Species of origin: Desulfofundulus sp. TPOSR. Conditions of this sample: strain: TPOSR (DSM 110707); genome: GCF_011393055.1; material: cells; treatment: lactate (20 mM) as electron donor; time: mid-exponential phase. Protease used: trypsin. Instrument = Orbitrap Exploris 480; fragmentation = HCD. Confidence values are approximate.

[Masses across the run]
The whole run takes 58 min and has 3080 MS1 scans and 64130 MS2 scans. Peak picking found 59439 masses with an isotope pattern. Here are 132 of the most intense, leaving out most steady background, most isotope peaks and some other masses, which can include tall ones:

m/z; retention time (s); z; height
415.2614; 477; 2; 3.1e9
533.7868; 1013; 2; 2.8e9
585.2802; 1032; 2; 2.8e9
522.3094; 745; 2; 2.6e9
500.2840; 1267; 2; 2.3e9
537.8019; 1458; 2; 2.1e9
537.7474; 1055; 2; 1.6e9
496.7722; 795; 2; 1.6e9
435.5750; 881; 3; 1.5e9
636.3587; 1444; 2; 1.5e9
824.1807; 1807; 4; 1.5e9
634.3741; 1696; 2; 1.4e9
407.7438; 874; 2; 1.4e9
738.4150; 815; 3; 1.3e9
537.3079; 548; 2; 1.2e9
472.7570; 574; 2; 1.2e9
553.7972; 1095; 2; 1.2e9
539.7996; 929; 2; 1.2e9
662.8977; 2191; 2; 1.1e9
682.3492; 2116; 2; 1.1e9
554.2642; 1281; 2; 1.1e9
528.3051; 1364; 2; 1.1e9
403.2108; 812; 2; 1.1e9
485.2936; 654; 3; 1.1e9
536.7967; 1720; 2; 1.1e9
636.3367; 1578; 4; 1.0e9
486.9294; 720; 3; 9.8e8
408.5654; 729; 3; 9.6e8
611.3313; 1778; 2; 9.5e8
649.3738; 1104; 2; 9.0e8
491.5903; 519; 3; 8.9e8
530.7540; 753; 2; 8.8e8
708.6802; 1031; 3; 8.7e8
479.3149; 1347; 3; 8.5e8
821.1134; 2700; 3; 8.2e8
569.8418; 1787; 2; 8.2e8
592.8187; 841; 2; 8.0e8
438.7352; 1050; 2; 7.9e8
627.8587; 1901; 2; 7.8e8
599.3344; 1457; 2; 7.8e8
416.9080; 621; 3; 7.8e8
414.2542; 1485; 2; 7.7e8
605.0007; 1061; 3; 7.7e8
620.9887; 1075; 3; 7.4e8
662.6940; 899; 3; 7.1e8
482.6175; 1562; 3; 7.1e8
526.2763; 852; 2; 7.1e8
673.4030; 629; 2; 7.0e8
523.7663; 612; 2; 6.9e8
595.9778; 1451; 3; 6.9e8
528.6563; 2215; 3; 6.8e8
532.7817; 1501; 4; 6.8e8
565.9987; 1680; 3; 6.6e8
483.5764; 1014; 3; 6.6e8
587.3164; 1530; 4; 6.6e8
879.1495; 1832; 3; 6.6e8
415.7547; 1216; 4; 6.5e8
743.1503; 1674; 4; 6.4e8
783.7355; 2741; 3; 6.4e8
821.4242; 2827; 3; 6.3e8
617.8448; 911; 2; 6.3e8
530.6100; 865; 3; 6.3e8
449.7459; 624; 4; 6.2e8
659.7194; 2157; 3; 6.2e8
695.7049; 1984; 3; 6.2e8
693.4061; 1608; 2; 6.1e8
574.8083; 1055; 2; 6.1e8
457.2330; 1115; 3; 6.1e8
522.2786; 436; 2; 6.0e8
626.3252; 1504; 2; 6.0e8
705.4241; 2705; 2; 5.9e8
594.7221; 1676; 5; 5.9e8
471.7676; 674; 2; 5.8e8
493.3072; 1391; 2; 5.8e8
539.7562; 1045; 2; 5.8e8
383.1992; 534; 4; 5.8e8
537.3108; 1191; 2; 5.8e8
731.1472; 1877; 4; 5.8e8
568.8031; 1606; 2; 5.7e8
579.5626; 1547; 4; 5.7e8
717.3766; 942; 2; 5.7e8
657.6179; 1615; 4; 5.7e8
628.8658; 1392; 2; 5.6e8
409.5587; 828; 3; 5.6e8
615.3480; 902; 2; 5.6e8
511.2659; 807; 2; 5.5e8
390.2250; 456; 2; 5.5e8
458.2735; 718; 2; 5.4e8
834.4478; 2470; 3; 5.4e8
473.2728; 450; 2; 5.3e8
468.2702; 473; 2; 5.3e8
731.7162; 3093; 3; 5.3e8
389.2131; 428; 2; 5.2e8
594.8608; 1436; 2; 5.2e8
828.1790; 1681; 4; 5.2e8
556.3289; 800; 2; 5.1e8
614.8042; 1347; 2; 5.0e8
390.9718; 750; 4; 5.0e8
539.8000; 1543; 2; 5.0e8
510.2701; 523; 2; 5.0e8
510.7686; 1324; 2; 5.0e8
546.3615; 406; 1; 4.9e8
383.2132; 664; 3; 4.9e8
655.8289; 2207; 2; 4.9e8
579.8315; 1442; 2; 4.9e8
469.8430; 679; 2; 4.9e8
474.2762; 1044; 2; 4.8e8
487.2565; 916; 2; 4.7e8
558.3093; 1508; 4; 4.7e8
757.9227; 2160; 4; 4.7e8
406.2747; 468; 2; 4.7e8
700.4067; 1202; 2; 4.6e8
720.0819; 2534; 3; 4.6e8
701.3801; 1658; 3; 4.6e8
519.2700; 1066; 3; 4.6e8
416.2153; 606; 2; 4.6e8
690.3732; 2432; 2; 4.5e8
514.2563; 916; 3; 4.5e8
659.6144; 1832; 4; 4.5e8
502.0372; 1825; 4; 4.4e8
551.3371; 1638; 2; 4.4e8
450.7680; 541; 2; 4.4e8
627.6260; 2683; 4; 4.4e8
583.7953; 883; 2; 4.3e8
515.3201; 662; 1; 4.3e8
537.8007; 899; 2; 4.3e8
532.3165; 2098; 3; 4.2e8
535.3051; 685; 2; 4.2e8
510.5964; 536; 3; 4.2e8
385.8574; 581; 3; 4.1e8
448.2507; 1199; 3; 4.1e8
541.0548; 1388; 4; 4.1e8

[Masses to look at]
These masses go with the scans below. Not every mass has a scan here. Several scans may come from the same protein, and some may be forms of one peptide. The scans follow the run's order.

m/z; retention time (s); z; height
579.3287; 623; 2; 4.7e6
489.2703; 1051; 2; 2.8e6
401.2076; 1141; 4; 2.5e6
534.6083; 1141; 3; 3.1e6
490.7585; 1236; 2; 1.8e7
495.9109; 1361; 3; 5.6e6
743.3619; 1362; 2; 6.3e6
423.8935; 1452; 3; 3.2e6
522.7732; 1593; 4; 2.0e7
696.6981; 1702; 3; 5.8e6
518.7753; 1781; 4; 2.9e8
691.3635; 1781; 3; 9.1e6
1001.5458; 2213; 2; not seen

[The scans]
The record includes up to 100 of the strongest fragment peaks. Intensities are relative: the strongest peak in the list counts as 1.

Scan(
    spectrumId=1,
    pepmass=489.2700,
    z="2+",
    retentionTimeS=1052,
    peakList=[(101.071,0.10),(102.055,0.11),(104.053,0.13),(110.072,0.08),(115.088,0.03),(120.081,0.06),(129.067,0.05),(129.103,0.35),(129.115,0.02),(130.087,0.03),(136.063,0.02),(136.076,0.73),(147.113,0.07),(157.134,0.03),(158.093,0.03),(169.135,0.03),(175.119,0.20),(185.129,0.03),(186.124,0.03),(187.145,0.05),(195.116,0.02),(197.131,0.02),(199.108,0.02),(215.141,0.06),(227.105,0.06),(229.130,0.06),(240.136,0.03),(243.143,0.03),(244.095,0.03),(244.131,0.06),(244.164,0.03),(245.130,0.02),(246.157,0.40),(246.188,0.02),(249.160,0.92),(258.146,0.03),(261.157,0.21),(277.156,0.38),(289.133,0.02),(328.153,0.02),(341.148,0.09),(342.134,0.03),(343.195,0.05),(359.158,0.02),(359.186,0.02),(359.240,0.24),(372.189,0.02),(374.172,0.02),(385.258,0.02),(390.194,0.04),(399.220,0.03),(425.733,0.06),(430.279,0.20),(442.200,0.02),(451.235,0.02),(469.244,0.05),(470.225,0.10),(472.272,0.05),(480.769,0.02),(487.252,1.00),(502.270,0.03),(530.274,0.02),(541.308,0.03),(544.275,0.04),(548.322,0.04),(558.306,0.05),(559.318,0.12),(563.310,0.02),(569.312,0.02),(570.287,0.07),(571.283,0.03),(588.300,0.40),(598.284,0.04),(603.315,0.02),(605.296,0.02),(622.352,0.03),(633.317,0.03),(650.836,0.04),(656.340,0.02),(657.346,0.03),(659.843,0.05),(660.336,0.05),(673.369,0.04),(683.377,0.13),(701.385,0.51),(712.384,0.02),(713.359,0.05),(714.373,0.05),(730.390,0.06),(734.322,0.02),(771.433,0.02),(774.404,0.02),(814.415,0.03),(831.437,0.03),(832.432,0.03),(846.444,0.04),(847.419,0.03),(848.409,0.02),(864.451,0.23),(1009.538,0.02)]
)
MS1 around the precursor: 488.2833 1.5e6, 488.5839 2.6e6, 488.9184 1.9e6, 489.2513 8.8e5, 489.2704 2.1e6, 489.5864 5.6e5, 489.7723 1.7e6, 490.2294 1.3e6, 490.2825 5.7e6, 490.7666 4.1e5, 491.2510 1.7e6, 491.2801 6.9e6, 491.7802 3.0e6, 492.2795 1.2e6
Candidate: LYLTPENK
Estimated confidence: almost certain, 99%
Other contenders: none close
Fragment ions:
imm(E)	102.055
y1-H2O	129.103
y1-NH3	130.087
imm(Y)	136.076
y1	147.113
int. LT-CO	187.145
int. LT-H2O	197.131
int. TP	199.108
int. LT	215.141
int. PE	227.105
int. EN	244.095
y4++	244.131
a2	249.160
y2	261.157
b2	277.156
int. TPE	328.153
int. PEN	341.148
y3-H2O	372.189
y4-H2O	469.244
y4-NH3	470.225
y4	487.252
y5-H2O	570.287
y5	588.300
y6-H2O	683.377
y6	701.385
y7-H2O	846.444
y7-NH3	847.419
y7	864.451
Likely co-fragmented peptide: MKELMTGNEAIAR, 3+, precursor 488.58. Ions: y1 175.119, y2 246.157, y3 359.240, y4 430.279, b4 502.270, y5 559.318, y6 673.369, y7 730.390, y8 831.437

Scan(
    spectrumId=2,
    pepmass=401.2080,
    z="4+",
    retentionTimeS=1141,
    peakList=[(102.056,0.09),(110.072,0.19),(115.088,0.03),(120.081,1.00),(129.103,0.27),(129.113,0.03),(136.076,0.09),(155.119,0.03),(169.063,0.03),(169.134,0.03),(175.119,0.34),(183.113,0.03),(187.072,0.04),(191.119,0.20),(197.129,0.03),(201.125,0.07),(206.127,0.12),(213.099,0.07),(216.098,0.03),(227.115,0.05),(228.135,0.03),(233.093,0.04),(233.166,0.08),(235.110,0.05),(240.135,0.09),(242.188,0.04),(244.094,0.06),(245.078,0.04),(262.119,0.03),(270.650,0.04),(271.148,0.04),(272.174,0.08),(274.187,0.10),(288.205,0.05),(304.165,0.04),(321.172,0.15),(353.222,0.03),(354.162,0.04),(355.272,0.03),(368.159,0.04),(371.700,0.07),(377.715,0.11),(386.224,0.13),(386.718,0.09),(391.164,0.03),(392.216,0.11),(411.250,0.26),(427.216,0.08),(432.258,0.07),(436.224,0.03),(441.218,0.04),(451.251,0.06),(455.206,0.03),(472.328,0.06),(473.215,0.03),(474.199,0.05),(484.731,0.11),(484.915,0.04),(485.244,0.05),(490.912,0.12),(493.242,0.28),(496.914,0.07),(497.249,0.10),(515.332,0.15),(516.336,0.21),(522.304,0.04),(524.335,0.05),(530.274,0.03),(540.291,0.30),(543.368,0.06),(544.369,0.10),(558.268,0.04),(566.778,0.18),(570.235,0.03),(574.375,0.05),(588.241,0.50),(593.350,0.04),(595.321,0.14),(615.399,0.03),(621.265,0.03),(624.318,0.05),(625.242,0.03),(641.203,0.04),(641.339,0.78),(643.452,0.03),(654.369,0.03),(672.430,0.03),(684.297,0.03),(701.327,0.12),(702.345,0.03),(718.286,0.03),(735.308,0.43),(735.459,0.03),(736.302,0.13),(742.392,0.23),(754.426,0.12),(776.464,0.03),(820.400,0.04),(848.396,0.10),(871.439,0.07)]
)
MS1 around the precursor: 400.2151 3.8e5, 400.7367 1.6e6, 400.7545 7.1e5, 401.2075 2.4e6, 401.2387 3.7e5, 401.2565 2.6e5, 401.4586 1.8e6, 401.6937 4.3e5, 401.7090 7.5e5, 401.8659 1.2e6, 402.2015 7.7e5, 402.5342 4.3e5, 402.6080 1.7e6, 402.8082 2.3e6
Candidate: LNRDSDFLTEHVR
Estimated confidence: almost certain, 99%
Other contenders: none close
Fragment ions:
imm(E)	102.056
imm(H)	110.072
imm(F)	120.081
imm(R)	129.113
y1	175.119
y3++	206.127
b2	228.135
y4++	270.650
y2	274.187
y5++	321.172
int. TEH	368.159
y6++	377.715
y3	411.250
y7++	451.251
int. NRDS	473.215
int. RDSD	474.199
y12+++	496.914
y12+++ iso1	497.249
y4	540.291
y5-NH3	624.318
y5	641.339
b6-NH3	684.297
b6	701.327
y6	754.426
a7	820.400
b7	848.396
Likely co-fragmented peptide: AFNEFYKER, 3+, precursor 401.87. Ions: y2 304.165, y3 432.258, y4 595.321, y5 742.392, y6 871.439

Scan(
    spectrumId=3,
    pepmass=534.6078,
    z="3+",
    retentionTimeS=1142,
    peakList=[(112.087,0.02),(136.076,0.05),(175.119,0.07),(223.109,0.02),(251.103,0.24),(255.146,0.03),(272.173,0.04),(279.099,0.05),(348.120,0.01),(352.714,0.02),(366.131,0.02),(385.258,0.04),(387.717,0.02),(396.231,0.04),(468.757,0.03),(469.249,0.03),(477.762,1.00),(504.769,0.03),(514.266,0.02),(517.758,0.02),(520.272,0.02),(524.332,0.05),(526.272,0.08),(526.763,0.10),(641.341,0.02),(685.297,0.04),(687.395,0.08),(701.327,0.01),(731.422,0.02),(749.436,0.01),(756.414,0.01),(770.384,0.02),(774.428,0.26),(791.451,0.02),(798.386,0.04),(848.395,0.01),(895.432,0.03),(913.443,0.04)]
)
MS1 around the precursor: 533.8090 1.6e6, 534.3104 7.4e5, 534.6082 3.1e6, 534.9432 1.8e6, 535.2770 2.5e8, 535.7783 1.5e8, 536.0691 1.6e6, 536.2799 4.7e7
Same neutral mass as scan 2, at another charge and at about the same time. The peaks in common include that scan's b6, b7, y1 and y5.
Candidate: LNRDSDFLTEHVR
Estimated confidence: highly likely, 90%
Other contenders: none close
Fragment ions:
imm(R-NH3)	112.087
y1	175.119
y5	641.341
b6	701.327
b7	848.395
Likely co-fragmented peptide: DYSYRLPR, 2+, precursor 535.28. Ions: y2 272.173, b2 279.099, b3 366.131, y3 385.258, b5 685.297, y6 791.451, b7 895.432

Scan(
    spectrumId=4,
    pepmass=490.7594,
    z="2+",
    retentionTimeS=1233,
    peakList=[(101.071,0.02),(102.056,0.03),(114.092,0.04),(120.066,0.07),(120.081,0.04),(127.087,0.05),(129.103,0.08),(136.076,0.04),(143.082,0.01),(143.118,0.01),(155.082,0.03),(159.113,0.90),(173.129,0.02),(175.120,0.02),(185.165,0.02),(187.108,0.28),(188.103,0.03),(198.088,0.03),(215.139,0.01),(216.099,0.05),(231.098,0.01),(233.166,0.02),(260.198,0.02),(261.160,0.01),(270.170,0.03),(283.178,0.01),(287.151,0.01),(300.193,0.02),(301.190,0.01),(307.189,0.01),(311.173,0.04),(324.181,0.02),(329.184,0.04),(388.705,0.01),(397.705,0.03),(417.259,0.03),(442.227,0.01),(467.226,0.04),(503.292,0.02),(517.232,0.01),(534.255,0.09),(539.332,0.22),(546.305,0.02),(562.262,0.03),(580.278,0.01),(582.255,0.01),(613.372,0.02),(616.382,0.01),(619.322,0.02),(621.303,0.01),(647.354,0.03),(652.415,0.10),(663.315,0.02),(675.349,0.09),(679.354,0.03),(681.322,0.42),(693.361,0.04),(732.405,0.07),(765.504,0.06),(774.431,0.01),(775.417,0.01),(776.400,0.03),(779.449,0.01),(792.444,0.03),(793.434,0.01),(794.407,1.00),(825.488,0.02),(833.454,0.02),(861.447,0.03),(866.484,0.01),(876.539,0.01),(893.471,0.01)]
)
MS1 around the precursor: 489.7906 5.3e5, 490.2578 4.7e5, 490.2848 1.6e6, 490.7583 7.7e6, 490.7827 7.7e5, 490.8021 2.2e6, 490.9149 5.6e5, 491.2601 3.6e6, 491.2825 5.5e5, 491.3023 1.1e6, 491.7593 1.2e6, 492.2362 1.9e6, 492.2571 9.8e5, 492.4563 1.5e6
Candidate: SVLFREET
Estimated confidence: almost certain, 99%
Other contenders: none close
Fragment ions:
y1-H2O	102.056
y1	120.066
imm(F)	120.081
a2	159.113
b2	187.108
y2-H2O	231.098
int. LF-CO	233.166
int. LF	261.160
b3	300.193
y6-H2O++	388.705
y6++	397.705
int. LFR	417.259
y4-NH3	517.232
y4	534.255
int. LFRE	546.305
int. FREE	562.262
y5-H2O	663.315
y5	681.322
b6	732.405
y6-H2O	776.400
y6	794.407
a7	833.454
b7	861.447
y7	893.471

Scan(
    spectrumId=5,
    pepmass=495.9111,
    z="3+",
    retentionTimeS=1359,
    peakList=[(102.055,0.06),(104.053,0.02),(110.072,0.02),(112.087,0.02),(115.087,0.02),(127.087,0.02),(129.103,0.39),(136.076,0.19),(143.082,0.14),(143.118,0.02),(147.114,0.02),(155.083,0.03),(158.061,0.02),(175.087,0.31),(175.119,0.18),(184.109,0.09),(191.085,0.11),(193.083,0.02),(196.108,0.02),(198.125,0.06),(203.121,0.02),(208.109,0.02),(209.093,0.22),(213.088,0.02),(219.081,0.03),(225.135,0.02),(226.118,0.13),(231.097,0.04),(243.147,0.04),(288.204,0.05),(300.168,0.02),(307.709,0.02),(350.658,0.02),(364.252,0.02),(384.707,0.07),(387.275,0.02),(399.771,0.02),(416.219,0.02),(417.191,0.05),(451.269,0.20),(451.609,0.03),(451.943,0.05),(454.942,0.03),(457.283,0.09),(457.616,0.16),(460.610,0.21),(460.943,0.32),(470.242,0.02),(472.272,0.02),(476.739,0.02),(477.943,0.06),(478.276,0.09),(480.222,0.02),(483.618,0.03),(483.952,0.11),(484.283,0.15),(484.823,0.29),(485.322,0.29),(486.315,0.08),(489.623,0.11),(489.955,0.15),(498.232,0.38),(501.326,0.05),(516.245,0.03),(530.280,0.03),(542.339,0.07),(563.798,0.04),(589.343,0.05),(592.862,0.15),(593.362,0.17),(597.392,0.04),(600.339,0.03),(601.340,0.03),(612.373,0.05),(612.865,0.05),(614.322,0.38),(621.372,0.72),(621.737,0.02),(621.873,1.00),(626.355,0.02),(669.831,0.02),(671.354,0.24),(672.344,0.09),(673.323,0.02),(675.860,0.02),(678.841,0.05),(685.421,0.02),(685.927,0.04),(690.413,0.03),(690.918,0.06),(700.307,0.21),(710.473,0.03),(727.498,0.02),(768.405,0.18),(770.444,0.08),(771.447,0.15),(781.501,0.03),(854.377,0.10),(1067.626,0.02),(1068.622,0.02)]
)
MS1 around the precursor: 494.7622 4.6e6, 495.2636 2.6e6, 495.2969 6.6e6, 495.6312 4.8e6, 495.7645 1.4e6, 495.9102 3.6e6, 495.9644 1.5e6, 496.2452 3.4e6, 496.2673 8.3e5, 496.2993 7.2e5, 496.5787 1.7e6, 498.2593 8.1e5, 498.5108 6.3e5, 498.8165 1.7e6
Candidate: EETRW[Oxidation]PGYYIR
Estimated confidence: highly likely, 90%
Other contenders: none close
Fragment ions:
a1	102.055
imm(R-NH3)	112.087
imm(Y)	136.076
y1	175.119
a2	231.097
y2	288.204
b5-H2O++	350.658
y6++	384.707
y3	451.269
b4-H2O	498.232
b4	516.245
y8++	563.798
y10-H2O++	669.831
y5	671.354
y10++	678.841
b5-H2O	700.307
y6	768.405
b7-H2O	854.377

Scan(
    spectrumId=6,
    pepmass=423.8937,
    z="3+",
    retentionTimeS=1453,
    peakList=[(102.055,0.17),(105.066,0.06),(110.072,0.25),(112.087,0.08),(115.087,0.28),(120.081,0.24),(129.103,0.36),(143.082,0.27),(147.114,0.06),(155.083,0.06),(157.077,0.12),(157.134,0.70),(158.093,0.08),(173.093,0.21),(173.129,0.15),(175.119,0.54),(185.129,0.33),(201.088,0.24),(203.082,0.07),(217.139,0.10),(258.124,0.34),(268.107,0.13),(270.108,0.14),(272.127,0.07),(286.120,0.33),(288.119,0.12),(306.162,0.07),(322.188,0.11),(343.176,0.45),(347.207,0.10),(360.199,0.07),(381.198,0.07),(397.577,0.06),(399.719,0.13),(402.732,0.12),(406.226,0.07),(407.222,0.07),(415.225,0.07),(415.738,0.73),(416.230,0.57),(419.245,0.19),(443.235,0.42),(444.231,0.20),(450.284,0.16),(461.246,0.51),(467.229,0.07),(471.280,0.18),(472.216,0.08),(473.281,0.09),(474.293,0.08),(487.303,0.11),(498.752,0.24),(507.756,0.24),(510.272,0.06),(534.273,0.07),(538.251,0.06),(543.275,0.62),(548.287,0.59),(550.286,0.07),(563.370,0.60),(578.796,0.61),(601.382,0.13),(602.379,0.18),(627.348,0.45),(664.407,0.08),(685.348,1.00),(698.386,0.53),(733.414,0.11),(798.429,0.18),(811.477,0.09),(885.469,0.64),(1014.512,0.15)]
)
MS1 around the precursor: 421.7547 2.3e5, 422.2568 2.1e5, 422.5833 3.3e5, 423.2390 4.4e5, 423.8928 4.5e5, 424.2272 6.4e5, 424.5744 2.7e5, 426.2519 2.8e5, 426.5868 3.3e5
Candidate: LAAESLHELMR
Estimated confidence: almost certain, 99%
Other contenders: none close
Fragment ions:
imm(E)	102.055
imm(H)	110.072
imm(R-NH3)	112.087
int. AA-CO	115.087
int. AA	143.082
a2	157.134
y1-NH3	158.093
int. AE-CO	173.093
y1	175.119
b2	185.129
int. AE	201.088
int. AES-H2O	270.108
int. AAE	272.127
int. AES	288.119
y2	306.162
y5++	343.176
y6++	399.719
y3	419.245
y7++	443.235
int. ESLH	467.229
y8-H2O++	498.752
y8++	507.756
y9-H2O++	534.273
y9++	543.275
y4	548.287
y10++	578.796
y5	685.348
y6	798.429
y7	885.469
y8	1014.512
Likely co-fragmented peptide: LRIEDALNATR, 3+, precursor 424.58. Ions: y3 347.207, y4 461.246, b5 627.348, b6 698.386

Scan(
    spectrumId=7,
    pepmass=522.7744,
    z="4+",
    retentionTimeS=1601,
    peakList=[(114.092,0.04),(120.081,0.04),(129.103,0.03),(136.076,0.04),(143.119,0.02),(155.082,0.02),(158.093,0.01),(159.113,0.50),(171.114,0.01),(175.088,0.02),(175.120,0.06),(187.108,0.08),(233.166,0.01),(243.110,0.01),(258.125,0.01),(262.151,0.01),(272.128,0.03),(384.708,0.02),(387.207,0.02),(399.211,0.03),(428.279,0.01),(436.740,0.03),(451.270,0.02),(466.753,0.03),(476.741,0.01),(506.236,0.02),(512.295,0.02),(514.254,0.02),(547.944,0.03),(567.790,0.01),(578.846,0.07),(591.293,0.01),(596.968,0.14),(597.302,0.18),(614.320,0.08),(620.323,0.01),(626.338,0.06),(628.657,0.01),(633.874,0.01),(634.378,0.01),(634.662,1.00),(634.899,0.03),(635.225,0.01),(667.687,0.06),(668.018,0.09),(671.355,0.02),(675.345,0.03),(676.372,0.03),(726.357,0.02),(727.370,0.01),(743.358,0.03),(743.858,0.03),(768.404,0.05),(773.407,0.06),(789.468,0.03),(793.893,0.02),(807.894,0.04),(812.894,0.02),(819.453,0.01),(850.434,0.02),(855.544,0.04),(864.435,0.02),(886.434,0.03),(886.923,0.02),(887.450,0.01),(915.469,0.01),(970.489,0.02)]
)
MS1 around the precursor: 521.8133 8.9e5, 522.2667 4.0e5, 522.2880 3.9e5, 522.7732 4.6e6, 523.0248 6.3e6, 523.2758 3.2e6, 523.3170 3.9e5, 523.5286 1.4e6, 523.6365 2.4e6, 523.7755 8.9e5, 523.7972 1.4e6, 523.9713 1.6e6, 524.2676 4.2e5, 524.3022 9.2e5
Relative to scan 5, the neutral mass is about 602.36 Da heavier. Recurring here: that scan's y1, y3, y5, y6 and y6++.
Candidate: SVLFREETRW[Oxidation]PGYYIR
Estimated confidence: more likely than not, 70%
Other contenders: another sequence or form [less likely, 30%]
Fragment ions:
imm(F)	120.081
imm(Y)	136.076
int. PG	155.082
y1-NH3	158.093
a2	159.113
y1	175.120
b2	187.108
y6++	384.708
y3	451.270
y12+++	547.944
y13+++	596.968
y4-NH3	597.302
y14+++	634.662
y15+++	667.687
y15+++ iso1	668.018
y5	671.355
y11++	743.358
y11++ iso1	743.858
y6	768.404
y12-NH3++	812.894
y13-NH3++	886.434
y7	970.489

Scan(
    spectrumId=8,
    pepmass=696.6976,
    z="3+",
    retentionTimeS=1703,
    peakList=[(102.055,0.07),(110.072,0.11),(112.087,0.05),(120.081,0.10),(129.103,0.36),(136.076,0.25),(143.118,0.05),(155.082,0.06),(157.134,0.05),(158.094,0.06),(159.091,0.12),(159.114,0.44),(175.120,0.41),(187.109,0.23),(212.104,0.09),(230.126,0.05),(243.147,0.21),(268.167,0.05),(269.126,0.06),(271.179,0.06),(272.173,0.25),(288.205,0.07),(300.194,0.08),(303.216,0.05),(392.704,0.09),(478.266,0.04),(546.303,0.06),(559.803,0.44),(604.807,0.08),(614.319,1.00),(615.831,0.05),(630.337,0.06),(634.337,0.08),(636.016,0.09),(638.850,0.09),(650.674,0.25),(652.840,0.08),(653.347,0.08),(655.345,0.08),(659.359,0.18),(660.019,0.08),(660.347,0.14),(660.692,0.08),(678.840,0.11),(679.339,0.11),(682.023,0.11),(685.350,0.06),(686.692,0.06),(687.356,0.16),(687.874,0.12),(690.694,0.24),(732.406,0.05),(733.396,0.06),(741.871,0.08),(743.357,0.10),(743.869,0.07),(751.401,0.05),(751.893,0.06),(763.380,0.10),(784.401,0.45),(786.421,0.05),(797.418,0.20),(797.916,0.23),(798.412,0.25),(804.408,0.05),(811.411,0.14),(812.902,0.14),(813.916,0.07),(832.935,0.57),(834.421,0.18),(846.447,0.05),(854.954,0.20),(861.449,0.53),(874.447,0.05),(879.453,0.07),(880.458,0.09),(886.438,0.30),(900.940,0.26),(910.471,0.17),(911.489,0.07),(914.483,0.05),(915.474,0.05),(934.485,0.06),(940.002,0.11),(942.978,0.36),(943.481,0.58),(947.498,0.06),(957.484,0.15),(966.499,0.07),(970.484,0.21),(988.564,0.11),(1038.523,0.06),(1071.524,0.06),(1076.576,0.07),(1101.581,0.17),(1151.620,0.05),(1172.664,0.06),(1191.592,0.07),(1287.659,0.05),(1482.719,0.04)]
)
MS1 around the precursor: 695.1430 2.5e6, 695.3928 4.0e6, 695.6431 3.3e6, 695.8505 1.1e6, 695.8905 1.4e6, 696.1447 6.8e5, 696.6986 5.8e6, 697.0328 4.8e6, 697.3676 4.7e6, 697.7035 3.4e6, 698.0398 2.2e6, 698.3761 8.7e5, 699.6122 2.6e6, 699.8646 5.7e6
Candidate: unidentified

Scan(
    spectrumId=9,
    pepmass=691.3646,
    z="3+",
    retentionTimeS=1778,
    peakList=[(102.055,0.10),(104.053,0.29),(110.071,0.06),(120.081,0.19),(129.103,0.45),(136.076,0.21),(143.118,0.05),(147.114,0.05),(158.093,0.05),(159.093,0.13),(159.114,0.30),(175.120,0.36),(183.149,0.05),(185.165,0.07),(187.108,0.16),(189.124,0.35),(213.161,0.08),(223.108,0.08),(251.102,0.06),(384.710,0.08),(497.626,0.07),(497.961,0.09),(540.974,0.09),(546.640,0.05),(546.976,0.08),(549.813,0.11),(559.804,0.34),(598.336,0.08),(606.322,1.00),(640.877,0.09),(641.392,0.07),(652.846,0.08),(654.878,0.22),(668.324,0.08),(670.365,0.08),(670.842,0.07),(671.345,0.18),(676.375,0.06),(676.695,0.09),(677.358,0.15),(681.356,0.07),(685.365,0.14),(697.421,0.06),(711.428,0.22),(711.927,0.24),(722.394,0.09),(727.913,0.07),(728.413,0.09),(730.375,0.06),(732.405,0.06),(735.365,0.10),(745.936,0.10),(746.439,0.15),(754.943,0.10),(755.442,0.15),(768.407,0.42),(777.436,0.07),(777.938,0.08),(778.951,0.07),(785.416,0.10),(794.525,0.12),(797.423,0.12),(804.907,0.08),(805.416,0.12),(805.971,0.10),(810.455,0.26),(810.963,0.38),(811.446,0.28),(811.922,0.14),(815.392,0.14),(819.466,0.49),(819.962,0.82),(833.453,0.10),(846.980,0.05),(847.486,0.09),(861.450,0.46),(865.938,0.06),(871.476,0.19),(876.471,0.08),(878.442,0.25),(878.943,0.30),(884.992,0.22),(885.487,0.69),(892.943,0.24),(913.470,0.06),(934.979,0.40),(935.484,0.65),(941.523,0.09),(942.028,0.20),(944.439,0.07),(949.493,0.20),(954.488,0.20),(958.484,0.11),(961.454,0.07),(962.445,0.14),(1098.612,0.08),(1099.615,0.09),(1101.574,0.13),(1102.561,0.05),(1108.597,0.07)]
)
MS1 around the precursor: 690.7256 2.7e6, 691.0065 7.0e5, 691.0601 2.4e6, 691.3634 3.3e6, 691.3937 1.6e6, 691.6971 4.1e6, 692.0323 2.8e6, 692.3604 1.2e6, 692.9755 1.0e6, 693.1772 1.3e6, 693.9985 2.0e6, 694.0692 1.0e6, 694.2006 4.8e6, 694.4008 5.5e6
Relative to scan 4, this peptide measures about 1091.57 Da heavier. Shared peaks include scan 4's b2, b6 and b7.
Candidate: SVLFREETRWPGYYIR
Estimated confidence: almost certain, 99%
Other contenders: none close
Fragment ions:
imm(E)	102.055
imm(F)	120.081
imm(Y)	136.076
y1-NH3	158.093
imm(W)	159.093
a2	159.114
y1	175.120
b2	187.108
y6++	384.710
b9++	559.804
y9++	606.322
b10++	652.846
y10++	670.842
p-H2O+++	685.365
b6	732.405
y11++	735.365
y6	768.407
y12-NH3++	804.907
y12-NH3++ iso1	805.416
a7	833.453
b7	861.450
y13-NH3++	878.442
y13-NH3++ iso1	878.943
b14++	892.943
y14-NH3++	934.979
y14-NH3++ iso1	935.484
b15++	949.493
y7	954.488
b9-NH3	1101.574

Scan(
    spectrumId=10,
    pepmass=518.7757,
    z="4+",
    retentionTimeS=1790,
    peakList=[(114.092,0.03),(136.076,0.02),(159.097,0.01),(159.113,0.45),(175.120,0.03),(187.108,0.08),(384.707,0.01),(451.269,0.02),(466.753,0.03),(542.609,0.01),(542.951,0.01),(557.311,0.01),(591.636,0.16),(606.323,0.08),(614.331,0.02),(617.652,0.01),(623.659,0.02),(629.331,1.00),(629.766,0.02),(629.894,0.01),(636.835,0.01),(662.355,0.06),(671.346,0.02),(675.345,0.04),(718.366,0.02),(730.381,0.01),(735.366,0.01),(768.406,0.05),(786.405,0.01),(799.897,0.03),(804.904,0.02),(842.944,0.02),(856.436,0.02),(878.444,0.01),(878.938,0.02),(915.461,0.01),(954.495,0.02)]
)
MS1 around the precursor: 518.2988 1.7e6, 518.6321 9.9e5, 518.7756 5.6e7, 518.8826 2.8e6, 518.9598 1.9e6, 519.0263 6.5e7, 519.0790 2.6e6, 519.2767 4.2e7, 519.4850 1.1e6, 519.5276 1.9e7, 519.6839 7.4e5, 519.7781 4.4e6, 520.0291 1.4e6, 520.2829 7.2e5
The same neutral mass as scan 9, in a different charge state and at about the same time. Recurring here: that scan's b2, y1, y6, y6++, y7, y9++ and y11++.
Candidate: SVLFREETRWPGYYIR
Estimated confidence: almost certain, 99%
Other contenders: none close
Fragment ions:
imm(Y)	136.076
a2	159.113
y1	175.120
b2	187.108
y6++	384.707
y3	451.269
y12+++	542.609
y13+++	591.636
y9++	606.323
y4	614.331
y14+++	629.331
y15+++	662.355
y11++	735.366
y6	768.406
y12-NH3++	804.904
y13-NH3++	878.444
y13-NH3++ iso1	878.938
y7	954.495

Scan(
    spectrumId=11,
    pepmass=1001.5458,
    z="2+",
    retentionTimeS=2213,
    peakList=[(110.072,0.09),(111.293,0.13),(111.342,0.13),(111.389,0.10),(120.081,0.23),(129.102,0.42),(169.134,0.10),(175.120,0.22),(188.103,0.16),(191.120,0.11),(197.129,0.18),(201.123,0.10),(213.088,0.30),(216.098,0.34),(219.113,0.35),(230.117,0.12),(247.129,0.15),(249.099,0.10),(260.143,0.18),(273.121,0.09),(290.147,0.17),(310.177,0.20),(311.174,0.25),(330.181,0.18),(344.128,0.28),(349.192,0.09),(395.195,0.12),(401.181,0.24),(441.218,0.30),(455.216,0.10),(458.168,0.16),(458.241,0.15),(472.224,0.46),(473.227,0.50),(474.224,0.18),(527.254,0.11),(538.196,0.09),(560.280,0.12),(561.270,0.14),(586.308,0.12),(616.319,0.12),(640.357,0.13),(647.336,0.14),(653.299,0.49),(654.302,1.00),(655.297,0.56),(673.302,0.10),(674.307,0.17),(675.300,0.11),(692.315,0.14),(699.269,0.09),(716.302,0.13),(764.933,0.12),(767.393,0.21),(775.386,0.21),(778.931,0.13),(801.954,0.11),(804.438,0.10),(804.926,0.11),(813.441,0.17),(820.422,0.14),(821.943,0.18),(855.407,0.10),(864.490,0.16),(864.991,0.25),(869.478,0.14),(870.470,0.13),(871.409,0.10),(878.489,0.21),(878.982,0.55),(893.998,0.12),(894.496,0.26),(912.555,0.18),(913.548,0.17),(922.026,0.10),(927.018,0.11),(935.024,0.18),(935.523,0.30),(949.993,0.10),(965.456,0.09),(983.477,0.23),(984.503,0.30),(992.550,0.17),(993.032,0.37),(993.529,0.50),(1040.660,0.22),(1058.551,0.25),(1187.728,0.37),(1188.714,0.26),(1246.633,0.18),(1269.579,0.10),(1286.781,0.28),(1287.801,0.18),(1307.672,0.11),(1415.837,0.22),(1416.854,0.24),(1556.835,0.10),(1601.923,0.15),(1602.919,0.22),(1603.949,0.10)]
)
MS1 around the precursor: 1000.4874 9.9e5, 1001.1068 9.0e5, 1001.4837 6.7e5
Candidate: unidentified

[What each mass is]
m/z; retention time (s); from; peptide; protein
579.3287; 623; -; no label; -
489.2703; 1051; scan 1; LYLTPENK; flhA
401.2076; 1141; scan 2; LNRDSDFLTEHVR; flhA
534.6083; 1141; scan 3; LNRDSDFLTEHVR; flhA
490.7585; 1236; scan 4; SVLFREET; Adenylylsulfate reductase subunit A (A0A1M6L506)
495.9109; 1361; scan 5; EETRW[Oxidation]PGYYIR; Adenylylsulfate reductase subunit A (A0A1M6L506)
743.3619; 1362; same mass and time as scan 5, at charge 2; EETRW[Oxidation]PGYYIR; Adenylylsulfate reductase subunit A (A0A1M6L506)
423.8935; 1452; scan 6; LAAESLHELMR; Adenylylsulfate reductase subunit A (A0A1M6L506)
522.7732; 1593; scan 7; SVLFREETRW[Oxidation]PGYYIR (uncertain); Adenylylsulfate reductase subunit A (A0A1M6L506), if the peptide is right
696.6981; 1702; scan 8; no label; -
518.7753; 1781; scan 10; SVLFREETRWPGYYIR; Adenylylsulfate reductase subunit A (A0A1M6L506)
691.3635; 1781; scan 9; SVLFREETRWPGYYIR; Adenylylsulfate reductase subunit A (A0A1M6L506)
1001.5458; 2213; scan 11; no label; -

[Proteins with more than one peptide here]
- Scans 1, 2 and 3: 2 peptides of Flagellar biosynthesis protein FlhA (flhA, A0A1M6FVV8, Desulfofundulus thermosubterraneus). These scans cover residues 561-573 and 583-590 of its 691 residues.
- Scans 4, 5, 6, 9 and 10: 4 peptides of Adenylylsulfate reductase subunit A (SAMN02745219_03058, A0A1M6L506, Desulfofundulus thermosubterraneus). These scans cover residues 547-557 and 574-589 of its 627 residues. Scan 7 may belong here too.